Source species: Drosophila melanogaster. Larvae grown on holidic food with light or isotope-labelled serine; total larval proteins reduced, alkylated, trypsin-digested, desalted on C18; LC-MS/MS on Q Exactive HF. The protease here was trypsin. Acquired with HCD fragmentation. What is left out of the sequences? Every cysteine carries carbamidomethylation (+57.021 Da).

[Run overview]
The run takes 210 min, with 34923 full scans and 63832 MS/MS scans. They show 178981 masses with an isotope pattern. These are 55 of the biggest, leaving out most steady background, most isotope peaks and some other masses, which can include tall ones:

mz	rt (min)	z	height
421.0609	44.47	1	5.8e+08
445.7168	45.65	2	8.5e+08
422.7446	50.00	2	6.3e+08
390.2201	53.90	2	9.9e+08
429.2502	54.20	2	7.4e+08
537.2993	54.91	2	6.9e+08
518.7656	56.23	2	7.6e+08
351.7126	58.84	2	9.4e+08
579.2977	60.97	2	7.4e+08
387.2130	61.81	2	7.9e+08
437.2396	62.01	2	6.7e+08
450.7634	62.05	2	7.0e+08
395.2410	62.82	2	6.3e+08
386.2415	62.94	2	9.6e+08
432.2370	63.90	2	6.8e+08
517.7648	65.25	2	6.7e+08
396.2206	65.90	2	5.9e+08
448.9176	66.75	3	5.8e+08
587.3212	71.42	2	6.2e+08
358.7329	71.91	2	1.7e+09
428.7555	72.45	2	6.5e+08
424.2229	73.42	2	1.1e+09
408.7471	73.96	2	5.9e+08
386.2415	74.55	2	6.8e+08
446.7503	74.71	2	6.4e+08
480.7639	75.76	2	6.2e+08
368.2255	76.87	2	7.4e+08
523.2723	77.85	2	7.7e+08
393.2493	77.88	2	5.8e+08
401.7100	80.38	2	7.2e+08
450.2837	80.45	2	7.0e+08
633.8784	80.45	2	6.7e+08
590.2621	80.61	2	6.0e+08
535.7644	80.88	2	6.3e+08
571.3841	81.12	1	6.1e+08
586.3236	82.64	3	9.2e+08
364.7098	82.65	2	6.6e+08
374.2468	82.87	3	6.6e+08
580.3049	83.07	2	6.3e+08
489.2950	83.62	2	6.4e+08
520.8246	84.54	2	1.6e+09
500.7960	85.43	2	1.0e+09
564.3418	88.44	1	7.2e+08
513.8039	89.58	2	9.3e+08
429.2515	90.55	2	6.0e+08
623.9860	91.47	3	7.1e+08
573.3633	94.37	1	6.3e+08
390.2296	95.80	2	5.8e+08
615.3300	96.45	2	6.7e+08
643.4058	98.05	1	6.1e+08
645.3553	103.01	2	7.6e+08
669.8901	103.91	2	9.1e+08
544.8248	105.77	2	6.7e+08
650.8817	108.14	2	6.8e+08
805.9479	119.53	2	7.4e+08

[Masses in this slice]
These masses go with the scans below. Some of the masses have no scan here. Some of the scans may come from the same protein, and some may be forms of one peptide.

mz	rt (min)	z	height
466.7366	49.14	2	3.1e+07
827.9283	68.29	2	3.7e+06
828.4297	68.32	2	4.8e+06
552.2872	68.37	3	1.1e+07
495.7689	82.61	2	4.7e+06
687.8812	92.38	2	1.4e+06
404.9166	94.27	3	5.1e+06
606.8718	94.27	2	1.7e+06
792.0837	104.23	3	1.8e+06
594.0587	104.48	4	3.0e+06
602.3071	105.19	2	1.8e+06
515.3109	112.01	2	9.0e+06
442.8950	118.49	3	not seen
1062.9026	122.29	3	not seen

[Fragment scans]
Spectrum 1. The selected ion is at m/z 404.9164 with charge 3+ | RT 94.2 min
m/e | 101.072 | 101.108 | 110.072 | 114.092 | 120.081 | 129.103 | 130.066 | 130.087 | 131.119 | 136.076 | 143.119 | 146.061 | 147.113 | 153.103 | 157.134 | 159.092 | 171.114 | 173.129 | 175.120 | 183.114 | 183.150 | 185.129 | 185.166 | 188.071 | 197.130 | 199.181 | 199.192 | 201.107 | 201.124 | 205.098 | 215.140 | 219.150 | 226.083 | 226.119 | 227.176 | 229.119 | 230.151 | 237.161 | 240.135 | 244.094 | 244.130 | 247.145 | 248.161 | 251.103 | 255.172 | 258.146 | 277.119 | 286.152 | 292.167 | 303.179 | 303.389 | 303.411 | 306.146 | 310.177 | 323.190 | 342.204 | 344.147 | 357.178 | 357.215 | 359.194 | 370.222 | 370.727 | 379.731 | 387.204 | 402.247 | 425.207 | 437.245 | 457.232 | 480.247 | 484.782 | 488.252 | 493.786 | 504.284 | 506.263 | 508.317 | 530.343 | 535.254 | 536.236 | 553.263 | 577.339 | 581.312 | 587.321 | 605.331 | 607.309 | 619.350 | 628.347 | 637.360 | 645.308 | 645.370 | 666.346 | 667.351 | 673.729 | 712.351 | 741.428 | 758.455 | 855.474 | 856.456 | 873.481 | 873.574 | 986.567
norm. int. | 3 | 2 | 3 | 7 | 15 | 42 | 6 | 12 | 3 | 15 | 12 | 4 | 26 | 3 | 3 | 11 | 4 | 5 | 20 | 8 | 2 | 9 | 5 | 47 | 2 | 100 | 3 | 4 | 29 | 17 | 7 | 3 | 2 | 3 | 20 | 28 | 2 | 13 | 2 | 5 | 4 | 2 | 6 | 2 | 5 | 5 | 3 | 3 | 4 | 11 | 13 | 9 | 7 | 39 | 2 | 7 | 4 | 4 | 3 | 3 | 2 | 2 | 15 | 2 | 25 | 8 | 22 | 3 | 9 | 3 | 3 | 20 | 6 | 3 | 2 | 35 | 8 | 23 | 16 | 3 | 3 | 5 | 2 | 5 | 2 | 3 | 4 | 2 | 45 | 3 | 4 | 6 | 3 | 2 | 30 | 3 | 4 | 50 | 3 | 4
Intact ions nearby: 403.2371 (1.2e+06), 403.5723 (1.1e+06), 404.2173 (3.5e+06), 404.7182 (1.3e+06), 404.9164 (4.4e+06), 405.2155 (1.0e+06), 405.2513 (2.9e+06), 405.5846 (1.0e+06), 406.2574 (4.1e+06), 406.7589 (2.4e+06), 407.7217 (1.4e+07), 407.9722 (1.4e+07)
Ranking:
1. LIIDLDKVQR (prob. 0.99)
Protein: Large ribosomal subunit protein mL38 (mRpL38, Q9VY48)
Ions assigned:
immonium Q 101.07
immonium K 101.11
y_1 175.12
a_2 199.18
ID-CO internal 201.12
b_2 227.18
ID internal 229.12
DK internal 244.13
y_2-NH3 286.15
y_2 303.18
y_5++ 323.19
IID internal 342.20
DLD internal 344.15
LDK internal 357.22
y_6-H2O++ 370.73
y_6++ 379.73
y_3 402.25
y_7++ 437.25
IDLD internal 457.23
y_8-H2O++ 484.78
y_8++ 493.79
y_4 530.34
y_5-NH3 628.35
y_5 645.37
y_6-NH3 741.43
y_6 758.46
y_7-H2O 855.47
y_7-NH3 856.46
y_7 873.48
y_8 986.57

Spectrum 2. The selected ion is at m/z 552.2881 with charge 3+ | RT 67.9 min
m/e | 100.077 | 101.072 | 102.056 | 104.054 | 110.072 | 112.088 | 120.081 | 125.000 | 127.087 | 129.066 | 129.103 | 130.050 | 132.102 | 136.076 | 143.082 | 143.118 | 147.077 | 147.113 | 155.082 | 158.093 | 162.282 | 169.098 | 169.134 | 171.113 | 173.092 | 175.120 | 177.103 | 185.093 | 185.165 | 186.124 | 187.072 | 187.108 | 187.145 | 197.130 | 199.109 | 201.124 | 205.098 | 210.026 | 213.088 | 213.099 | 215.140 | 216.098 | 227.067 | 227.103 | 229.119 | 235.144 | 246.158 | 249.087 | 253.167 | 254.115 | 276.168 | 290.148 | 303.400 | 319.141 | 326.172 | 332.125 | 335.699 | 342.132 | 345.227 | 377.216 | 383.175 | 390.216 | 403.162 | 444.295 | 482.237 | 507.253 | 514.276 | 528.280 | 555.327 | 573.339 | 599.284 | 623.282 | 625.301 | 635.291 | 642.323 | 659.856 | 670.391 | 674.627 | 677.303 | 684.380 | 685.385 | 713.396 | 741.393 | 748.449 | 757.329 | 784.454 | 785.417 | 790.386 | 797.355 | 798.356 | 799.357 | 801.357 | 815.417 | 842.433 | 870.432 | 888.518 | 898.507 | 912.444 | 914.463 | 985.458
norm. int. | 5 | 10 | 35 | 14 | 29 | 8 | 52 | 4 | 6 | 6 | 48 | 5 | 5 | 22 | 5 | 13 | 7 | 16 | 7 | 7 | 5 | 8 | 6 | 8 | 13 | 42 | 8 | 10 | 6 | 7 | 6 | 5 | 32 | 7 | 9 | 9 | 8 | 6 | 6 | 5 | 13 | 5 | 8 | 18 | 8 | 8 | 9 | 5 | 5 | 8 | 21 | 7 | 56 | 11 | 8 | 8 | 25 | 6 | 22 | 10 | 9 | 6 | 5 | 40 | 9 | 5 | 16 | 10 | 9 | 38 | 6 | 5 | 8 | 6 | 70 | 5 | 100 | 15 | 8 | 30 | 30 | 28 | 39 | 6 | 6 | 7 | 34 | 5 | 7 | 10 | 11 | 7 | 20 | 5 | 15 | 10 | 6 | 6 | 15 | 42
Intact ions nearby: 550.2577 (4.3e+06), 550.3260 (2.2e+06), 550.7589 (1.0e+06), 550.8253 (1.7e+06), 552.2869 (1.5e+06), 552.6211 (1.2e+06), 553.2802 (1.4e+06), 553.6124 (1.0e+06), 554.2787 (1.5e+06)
Ranking:
1. IREENVEDPEVVAR (prob. 0.99)
Protein: Large ribosomal subunit protein mL38 (mRpL38, Q9VY48)
Ions assigned:
immonium E 102.06
immonium R-NH3 112.09
b_2-NH3++ 127.09
y_1-NH3 158.09
y_1 175.12
y_2 246.16
b_2-NH3 253.17
PEV internal 326.17
y_6++ 335.70
EDP internal 342.13
y_3 345.23
y_4 444.30
b_4 528.28
y_5-H2O 555.33
y_5 573.34
b_5-NH3 625.30
b_5 642.32
y_6 670.39
a_6 713.40
b_6 741.39
y_7 785.42
b_7 870.43
y_8 914.46
b_8 985.46

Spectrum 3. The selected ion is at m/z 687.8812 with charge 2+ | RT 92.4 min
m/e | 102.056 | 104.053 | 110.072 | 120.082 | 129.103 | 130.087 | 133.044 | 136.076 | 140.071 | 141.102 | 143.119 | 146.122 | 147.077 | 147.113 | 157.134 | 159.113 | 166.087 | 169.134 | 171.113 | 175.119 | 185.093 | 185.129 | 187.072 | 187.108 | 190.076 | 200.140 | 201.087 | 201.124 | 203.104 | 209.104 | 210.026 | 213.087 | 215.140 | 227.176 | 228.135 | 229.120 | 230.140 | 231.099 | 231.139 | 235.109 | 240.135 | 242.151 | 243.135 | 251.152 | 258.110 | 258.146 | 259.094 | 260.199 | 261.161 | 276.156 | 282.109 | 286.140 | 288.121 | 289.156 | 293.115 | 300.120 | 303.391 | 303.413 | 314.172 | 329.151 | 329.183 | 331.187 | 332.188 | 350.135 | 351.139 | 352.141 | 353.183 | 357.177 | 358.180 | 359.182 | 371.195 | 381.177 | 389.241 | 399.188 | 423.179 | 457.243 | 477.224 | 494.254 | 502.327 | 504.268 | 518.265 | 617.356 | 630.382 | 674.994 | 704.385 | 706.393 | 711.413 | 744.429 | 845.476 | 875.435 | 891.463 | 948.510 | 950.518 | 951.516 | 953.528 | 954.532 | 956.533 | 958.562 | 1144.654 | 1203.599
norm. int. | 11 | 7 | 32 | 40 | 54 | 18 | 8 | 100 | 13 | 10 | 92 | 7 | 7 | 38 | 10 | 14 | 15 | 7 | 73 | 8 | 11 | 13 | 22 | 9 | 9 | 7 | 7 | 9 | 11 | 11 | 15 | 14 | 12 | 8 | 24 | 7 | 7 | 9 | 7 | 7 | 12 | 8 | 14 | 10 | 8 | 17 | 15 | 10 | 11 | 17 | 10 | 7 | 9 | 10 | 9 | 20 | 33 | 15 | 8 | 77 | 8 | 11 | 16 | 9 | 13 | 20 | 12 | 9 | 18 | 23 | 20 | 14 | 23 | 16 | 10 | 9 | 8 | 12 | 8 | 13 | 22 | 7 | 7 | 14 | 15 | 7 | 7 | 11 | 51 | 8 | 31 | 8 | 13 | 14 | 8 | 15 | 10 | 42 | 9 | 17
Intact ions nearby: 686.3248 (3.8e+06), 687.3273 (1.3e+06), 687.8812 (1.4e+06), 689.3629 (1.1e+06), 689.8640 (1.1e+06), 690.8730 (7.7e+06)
Ranking:
1. ETSVITNQLLEK (prob. 0.99)
Protein: Bleomycin hydrolase (Dmel\CG1440, X2JEJ0)
Ions assigned:
a_1 102.06
y_1-H2O 129.10
y_1-NH3 130.09
y_1 147.11
a_2 203.10
b_2-H2O 213.09
b_2 231.10
y_2-H2O 258.15
y_2 276.16
b_3-H2O 300.12
y_3 389.24
b_4-H2O 399.19
y_4 502.33
y_5 630.38
y_6 744.43
y_7 845.48
y_8 958.56
y_10 1144.65

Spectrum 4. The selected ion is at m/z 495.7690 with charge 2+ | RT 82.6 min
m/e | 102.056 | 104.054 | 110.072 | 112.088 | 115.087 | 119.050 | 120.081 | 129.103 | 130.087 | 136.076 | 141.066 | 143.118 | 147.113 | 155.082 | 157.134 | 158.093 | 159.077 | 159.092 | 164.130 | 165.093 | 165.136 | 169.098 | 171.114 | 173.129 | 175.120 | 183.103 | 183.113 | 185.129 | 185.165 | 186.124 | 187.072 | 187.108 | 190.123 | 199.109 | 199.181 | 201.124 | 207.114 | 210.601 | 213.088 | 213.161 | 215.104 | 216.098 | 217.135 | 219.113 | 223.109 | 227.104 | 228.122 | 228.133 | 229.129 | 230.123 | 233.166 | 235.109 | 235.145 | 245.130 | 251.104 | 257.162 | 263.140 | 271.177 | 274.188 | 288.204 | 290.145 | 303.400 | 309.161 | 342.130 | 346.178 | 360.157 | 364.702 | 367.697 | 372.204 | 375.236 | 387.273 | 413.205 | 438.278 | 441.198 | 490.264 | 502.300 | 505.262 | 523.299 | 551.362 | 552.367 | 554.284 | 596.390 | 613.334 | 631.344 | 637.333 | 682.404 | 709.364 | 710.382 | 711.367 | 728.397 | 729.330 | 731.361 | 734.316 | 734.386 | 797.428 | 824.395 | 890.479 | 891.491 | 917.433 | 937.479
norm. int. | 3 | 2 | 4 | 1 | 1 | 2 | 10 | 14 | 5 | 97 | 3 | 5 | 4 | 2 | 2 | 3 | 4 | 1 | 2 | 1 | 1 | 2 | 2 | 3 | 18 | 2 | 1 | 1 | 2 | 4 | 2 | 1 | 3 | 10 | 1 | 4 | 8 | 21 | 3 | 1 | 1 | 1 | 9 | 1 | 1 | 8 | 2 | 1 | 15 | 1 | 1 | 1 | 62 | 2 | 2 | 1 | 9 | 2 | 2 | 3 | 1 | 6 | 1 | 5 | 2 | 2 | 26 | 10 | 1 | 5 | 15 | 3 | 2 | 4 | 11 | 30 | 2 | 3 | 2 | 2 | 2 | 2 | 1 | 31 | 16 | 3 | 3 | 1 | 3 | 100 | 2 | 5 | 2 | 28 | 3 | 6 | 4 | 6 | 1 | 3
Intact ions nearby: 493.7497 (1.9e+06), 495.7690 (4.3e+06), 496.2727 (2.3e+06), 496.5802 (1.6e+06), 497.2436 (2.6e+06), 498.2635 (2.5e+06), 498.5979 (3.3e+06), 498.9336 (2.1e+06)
Ranking:
1. YVPEDVLR (prob. 0.99)
Protein: Bleomycin hydrolase (Dmel\CG1440, X2JEJ0)
Ions assigned:
immonium E 102.06
immonium R-NH3 112.09
immonium Y 136.08
y_1-NH3 158.09
y_1 175.12
VL-CO internal 185.17
DV-CO internal 187.11
PE-CO internal 199.11
VL internal 213.16
DV internal 215.10
PE internal 227.10
a_2 235.15
b_2-H2O 245.13
b_2 263.14
y_2-NH3 271.18
y_2 288.20
PED internal 342.13
y_6++ 364.70
y_3 387.27
VPED internal 441.20
y_4 502.30
PEDVL internal 554.28
y_5-H2O 613.33
y_5 631.34
y_6-H2O 710.38
y_6-NH3 711.37
y_6 728.40

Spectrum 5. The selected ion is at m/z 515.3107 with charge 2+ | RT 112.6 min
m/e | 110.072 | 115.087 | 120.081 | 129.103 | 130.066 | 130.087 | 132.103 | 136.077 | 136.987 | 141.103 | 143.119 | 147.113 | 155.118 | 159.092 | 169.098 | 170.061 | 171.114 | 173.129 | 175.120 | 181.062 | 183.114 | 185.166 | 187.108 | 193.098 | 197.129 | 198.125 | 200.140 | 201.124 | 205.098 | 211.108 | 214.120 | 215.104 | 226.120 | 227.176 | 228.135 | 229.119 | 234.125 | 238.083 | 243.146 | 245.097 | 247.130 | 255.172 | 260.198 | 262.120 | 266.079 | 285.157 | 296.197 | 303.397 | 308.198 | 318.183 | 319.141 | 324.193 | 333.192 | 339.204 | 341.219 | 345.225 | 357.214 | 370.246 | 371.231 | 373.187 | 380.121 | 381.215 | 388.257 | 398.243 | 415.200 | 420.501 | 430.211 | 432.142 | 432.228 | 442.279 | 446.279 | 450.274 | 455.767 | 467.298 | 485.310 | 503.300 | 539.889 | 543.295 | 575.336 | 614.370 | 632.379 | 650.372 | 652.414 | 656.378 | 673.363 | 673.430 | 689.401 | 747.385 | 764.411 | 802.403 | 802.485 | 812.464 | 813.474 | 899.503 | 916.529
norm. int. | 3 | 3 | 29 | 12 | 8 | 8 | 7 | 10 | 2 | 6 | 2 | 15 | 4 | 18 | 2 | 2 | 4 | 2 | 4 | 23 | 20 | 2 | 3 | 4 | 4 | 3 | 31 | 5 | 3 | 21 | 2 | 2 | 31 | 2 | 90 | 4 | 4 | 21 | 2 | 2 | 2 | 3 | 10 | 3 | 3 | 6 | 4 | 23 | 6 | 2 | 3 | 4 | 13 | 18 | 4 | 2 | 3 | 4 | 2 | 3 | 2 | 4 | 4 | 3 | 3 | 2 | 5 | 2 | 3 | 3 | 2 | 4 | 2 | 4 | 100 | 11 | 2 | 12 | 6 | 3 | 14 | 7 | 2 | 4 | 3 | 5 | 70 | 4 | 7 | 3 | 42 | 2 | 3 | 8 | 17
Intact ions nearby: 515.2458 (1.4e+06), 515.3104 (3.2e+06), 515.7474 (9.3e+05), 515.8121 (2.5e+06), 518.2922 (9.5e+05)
Ranking:
1. INIGFPQLK (prob. 0.99)
Protein: Large ribosomal subunit protein mL38 (mRpL38, Q9VY48)
Ions assigned:
immonium F 120.08
y_1-H2O 129.10
y_1-NH3 130.09
IG-CO internal 143.12
y_1 147.11
IG internal 171.11
PQ-CO internal 198.13
a_2 200.14
GF internal 205.10
b_2-NH3 211.11
PQ internal 226.12
b_2 228.14
y_2 260.20
NIG internal 285.16
IGF internal 318.18
b_3-NH3 324.19
PQL internal 339.20
b_3 341.22
y_3-H2O 370.25
y_3-NH3 371.23
FPQ internal 373.19
b_4-NH3 381.22
y_3 388.26
b_4 398.24
GFPQ internal 430.21
NIGF internal 432.23
y_4-H2O 467.30
y_4 485.31
y_5 632.38
y_6 689.40
y_7 802.49
y_8-NH3 899.50
y_8 916.53

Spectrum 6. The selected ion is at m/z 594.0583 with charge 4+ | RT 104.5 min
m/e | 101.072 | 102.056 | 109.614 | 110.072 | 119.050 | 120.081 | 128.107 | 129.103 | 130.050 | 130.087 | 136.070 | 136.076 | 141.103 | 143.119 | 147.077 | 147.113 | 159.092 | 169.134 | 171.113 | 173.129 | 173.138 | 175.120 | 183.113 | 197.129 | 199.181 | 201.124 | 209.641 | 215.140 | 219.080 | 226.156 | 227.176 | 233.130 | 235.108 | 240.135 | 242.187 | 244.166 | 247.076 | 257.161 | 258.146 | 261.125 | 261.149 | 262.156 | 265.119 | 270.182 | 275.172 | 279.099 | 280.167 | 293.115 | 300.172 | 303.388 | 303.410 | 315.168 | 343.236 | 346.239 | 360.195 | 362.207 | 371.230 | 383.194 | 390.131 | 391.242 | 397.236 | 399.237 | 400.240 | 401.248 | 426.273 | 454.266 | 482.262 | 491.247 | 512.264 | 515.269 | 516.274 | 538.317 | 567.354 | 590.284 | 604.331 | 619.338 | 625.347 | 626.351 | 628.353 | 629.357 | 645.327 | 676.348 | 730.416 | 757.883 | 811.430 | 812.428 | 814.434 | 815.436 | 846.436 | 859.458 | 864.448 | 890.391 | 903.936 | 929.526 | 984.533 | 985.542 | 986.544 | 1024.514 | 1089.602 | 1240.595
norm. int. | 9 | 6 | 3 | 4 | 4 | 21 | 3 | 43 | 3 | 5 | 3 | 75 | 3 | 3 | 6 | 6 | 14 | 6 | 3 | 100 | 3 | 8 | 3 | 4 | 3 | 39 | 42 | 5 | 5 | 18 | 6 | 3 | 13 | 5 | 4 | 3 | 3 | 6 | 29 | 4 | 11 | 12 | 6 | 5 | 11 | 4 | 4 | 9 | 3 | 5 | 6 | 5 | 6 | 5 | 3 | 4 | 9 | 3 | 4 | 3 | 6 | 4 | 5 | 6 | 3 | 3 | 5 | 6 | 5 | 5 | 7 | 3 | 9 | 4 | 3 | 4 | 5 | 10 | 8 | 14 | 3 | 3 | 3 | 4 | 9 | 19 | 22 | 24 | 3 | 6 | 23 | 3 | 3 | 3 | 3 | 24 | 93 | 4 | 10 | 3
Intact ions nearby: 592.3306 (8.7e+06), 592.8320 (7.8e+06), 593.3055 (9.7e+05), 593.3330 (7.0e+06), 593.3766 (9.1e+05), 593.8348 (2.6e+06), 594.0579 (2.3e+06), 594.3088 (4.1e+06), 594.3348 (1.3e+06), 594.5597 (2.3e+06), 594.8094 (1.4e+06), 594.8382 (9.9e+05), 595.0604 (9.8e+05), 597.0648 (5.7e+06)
Ranking:
1. IKEPVYEYDFPKPYLTDQK (prob. 0.99)
Protein: Large ribosomal subunit protein mL38 (mRpL38, Q9VY48)
Ions assigned:
immonium Q 101.07
immonium E 102.06
immonium F 120.08
y_1-H2O 129.10
y_1-NH3 130.09
immonium Y 136.08
y_1 147.11
b_2 242.19
y_2-H2O 257.16
y_2-NH3 258.15
y_2 275.17
a_3 343.24
PVY internal 360.20
b_3 371.23
KEPV internal 454.27
y_4 491.25
b_5 567.35
PYLTD internal 590.28
y_5 604.33
y_11++ 676.35
b_6 730.42
y_12++ 757.88
y_7-H2O 846.44
b_7 859.46
y_7 864.45
y_14++ 903.94
y_9 1089.60

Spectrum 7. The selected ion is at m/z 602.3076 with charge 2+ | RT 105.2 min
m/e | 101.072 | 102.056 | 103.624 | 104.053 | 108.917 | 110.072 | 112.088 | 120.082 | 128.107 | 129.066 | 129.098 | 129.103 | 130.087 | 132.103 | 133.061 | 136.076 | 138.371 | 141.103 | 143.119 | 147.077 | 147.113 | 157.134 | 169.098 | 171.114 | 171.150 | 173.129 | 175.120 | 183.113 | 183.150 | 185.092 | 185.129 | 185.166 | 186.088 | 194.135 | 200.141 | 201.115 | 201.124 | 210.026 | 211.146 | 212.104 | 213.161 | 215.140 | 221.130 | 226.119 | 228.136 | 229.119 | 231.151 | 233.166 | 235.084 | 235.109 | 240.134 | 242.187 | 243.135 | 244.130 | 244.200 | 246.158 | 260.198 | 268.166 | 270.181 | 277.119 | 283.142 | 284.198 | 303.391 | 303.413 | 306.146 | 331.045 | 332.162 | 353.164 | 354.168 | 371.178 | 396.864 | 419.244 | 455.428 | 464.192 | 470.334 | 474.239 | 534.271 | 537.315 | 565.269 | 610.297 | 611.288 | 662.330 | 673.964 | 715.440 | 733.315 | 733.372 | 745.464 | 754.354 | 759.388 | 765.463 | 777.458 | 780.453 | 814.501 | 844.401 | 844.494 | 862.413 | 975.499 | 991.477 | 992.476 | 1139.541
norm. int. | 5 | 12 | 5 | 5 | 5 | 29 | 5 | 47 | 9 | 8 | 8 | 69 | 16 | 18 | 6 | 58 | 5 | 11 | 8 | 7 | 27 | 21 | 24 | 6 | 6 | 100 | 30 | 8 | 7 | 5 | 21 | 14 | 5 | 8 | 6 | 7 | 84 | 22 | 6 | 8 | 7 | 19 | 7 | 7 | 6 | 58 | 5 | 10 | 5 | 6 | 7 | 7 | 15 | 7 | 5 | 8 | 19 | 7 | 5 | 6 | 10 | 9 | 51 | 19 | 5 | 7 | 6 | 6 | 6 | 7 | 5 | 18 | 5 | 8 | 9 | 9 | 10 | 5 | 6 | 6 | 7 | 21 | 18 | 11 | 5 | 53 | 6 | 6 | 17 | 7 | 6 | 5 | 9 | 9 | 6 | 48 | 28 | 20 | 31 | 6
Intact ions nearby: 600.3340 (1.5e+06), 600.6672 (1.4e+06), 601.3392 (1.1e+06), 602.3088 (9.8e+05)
Ranking:
1. DLLEAQDMIR (prob. 0.99)
Protein: Moesin/ezrin/radixin homolog 1 (Moe, P46150)
Ions assigned:
immonium Q 101.07
immonium E 102.06
immonium M 104.05
immonium R-NH3 112.09
y_1 175.12
a_2 201.12
b_2 229.12
y_3 419.24
y_4 534.27
y_5 662.33
y_6 733.37
y_7-H2O 844.40
y_7 862.41
y_8 975.50

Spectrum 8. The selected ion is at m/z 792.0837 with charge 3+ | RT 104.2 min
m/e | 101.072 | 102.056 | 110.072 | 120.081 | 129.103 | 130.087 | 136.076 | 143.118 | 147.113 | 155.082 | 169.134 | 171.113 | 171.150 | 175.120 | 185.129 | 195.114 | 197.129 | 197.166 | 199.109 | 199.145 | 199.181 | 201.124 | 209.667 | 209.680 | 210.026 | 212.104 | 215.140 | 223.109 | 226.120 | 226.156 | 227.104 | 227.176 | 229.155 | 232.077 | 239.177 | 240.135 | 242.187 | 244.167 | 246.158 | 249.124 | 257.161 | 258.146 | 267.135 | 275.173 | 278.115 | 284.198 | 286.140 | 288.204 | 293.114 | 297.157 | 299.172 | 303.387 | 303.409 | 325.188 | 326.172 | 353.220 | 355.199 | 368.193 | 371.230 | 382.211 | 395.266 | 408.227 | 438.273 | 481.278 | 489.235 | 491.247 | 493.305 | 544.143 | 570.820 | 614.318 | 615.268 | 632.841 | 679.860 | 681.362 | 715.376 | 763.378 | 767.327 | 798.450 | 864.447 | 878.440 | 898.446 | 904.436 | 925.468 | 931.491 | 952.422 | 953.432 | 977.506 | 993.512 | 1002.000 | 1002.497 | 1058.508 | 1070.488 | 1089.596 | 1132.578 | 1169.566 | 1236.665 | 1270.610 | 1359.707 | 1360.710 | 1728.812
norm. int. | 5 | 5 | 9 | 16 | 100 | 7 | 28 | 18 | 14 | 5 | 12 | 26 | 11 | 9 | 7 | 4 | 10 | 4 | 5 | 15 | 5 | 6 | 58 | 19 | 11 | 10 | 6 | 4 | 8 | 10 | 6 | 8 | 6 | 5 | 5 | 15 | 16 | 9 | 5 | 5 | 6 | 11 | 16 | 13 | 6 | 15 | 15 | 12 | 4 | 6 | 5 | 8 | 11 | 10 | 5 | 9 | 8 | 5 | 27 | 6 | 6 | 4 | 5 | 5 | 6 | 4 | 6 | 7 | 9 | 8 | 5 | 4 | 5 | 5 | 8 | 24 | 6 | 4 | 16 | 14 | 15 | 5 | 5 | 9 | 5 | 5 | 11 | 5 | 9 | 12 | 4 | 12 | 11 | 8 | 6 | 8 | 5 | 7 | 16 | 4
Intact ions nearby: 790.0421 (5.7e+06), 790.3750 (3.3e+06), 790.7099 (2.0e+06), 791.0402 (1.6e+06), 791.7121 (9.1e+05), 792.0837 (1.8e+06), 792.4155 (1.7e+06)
Ranking:
1. IKEPVYEYDFPKPYLTDQK with an M+1 precursor (prob. 0.90)
Protein: Large ribosomal subunit protein mL38 (mRpL38, Q9VY48)
Ions assigned:
immonium Q 101.07
immonium E 102.06
immonium F 120.08
y_1-H2O 129.10
y_1-NH3 130.09
immonium Y 136.08
y_1 147.11
b_2 242.19
y_2-H2O 257.16
y_2-NH3 258.15
y_2 275.17
b_3-H2O 353.22
b_3 371.23
y_4 491.25
y_7 864.45
y_16++ 1002.00
y_16++ isotope 1002.50
y_9 1089.60
y_10 1236.67

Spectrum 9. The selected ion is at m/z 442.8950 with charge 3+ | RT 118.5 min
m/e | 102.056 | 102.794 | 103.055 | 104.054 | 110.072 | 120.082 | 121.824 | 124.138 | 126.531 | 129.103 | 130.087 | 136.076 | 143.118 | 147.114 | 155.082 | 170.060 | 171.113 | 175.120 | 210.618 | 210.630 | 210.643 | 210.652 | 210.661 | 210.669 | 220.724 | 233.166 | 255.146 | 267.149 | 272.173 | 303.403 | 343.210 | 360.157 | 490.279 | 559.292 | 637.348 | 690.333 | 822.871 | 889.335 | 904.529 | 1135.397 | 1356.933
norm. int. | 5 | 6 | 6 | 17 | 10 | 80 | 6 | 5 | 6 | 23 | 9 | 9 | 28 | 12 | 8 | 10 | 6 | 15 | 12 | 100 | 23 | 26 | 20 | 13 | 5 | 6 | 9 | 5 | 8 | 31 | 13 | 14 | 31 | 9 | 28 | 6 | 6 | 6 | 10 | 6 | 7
Ranking:
1. KAPDFMFFAPR (prob. 0.99)
Protein: Moesin/ezrin/radixin homolog 1 (Moe, P46150)
Ions assigned:
immonium M 104.05
immonium F 120.08
y_1 175.12
y_2-NH3 255.15
y_2 272.17
y_3 343.21
PDF internal 360.16
y_4 490.28
b_5 559.29
y_5 637.35
b_6 690.33

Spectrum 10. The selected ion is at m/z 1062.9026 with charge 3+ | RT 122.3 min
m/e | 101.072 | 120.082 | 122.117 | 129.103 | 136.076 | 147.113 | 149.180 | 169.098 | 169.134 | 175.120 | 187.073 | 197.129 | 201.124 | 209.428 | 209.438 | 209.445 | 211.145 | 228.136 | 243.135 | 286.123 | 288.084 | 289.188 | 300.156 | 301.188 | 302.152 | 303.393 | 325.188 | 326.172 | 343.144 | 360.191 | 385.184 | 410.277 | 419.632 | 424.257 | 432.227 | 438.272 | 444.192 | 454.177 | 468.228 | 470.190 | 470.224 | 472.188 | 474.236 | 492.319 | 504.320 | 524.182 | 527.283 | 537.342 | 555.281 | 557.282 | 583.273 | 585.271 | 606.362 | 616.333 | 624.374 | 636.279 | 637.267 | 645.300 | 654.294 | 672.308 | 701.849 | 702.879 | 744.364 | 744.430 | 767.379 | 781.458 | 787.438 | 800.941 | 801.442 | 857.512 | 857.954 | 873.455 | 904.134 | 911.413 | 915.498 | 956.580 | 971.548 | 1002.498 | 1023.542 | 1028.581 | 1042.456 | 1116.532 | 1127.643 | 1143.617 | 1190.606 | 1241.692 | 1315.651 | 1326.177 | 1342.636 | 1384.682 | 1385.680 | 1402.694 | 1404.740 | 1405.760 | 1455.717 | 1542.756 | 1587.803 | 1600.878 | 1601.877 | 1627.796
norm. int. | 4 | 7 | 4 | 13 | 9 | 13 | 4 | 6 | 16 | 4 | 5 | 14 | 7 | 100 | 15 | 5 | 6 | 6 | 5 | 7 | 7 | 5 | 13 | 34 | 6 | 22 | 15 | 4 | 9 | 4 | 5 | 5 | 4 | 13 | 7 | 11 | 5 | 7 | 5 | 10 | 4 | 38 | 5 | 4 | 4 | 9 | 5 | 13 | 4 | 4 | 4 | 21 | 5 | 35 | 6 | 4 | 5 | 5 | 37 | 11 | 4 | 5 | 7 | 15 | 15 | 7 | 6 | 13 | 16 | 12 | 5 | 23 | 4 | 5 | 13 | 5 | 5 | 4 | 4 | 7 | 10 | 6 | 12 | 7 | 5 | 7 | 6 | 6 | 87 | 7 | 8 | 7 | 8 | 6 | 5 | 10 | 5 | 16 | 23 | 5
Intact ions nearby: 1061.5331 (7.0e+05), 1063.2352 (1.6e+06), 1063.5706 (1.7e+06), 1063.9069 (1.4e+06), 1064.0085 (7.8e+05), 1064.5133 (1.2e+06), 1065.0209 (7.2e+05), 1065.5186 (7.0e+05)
Ranking:
1. VPLNISYQLDGDSLAPVYNGNVIKPTEAAK (prob. 0.98)
Protein: Large ribosomal subunit protein mL38 (mRpL38, Q9VY48)
Ions assigned:
immonium Q 101.07
y_1-H2O 129.10
immonium Y 136.08
y_1 147.11
a_2 169.13
b_2 197.13
y_2-NH3 201.12
DGD internal 288.08
y_3 289.19
y_6-NH3++ 300.16
PLN internal 325.19
PVY internal 360.19
NGNV internal 385.18
b_4 424.26
PLNI internal 438.27
PTEAA internal 470.22
PVYN internal 474.24
b_5 537.34
b_6-H2O 606.36
y_6 616.33
b_6 624.37
PVYNGN internal 645.30
y_13++ 702.88
y_7 744.43
b_7 787.44
y_15++ 800.94
y_15++ isotope 801.44
y_8 857.51
b_8 915.50
y_9 956.58
b_9 1028.58
y_11 1127.64
b_10 1143.62
y_12 1241.69
b_12 1315.65
b_13-H2O 1384.68
b_13-H2O isotope 1385.68
b_13 1402.69
y_13 1404.74
y_15 1600.88
y_15 isotope 1601.88

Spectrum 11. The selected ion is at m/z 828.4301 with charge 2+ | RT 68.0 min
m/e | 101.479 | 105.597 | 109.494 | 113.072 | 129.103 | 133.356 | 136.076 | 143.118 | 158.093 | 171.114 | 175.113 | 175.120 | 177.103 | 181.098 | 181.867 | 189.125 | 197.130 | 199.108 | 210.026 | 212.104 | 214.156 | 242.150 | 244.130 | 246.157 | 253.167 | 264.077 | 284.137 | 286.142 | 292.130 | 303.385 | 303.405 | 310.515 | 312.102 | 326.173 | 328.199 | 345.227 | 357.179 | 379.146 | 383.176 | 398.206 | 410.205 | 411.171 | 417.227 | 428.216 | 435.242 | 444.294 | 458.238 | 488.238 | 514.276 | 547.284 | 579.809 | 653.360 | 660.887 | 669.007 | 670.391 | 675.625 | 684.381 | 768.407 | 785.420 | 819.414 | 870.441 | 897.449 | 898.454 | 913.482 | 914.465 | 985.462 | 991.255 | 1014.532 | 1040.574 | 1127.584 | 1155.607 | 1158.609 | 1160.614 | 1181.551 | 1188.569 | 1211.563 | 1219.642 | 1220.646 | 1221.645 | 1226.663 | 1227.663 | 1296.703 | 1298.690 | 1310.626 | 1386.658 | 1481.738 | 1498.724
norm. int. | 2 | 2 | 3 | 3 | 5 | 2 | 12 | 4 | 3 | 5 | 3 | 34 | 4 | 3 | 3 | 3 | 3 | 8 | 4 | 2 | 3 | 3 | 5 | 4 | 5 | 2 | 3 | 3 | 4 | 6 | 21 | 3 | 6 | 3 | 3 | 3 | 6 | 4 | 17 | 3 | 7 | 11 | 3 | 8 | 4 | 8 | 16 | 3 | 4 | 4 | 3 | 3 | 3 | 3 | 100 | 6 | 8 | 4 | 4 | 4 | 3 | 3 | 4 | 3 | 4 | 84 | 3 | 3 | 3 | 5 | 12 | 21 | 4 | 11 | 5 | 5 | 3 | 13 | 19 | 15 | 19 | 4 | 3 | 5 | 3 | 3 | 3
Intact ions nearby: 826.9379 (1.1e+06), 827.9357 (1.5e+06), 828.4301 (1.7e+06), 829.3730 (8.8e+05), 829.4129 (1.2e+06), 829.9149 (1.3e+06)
Ranking:
1. IREENVEDPEVVAR with an M+1 precursor (prob. 0.99)
Protein: Large ribosomal subunit protein mL38 (mRpL38, Q9VY48)
Ions assigned:
VA-CO internal 143.12
y_1-NH3 158.09
VA internal 171.11
y_1 175.12
y_2 246.16
b_2-NH3 253.17
PEV internal 326.17
y_3-NH3 328.20
y_3 345.23
y_4 444.29
y_6-NH3 653.36
y_6 670.39
y_7 785.42
parent-NH3++ 819.41
b_7 870.44
y_8 914.47
b_8 985.46
y_10 1127.58
b_10 1211.56
b_11 1310.63

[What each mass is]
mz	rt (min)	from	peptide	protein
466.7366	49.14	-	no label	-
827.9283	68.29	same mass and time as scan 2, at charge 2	IREENVEDPEVVAR	mRpL38
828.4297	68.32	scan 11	IREENVEDPEVVAR with an M+1 precursor	mRpL38
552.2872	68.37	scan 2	IREENVEDPEVVAR	mRpL38
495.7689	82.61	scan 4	YVPEDVLR	Bleomycin hydrolase (X2JEJ0)
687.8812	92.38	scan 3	ETSVITNQLLEK	Bleomycin hydrolase (X2JEJ0)
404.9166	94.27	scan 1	LIIDLDKVQR	mRpL38
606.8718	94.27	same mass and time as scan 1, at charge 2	LIIDLDKVQR	mRpL38
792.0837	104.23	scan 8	IKEPVYEYDFPKPYLTDQK with an M+1 precursor	mRpL38
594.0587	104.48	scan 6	IKEPVYEYDFPKPYLTDQK	mRpL38
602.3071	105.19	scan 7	DLLEAQDMIR	Moe
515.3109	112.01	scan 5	INIGFPQLK	mRpL38
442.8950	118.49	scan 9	KAPDFMFFAPR	Moe
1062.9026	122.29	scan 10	VPLNISYQLDGDSLAPVYNGNVIKPTEAAK	mRpL38

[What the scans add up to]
- Scans 1, 2, 5, 6, 8, 10 and 11: 5 peptides of Large ribosomal subunit protein mL38 (mRpL38, Q9VY48). These scans cover residues 49-71, 103-112, 146-175 and 323-341 of its 416 residues.
- Scans 3 and 4: 2 peptides of Bleomycin hydrolase (Dmel\CG1440, X2JEJ0). These scans cover residues 99-110 and 524-531 of its 551 residues.
- Scans 7 and 9: 2 peptides of Moesin/ezrin/radixin homolog 1 (Moe, P46150). These scans cover residues 264-274 and 358-367 of its 578 residues.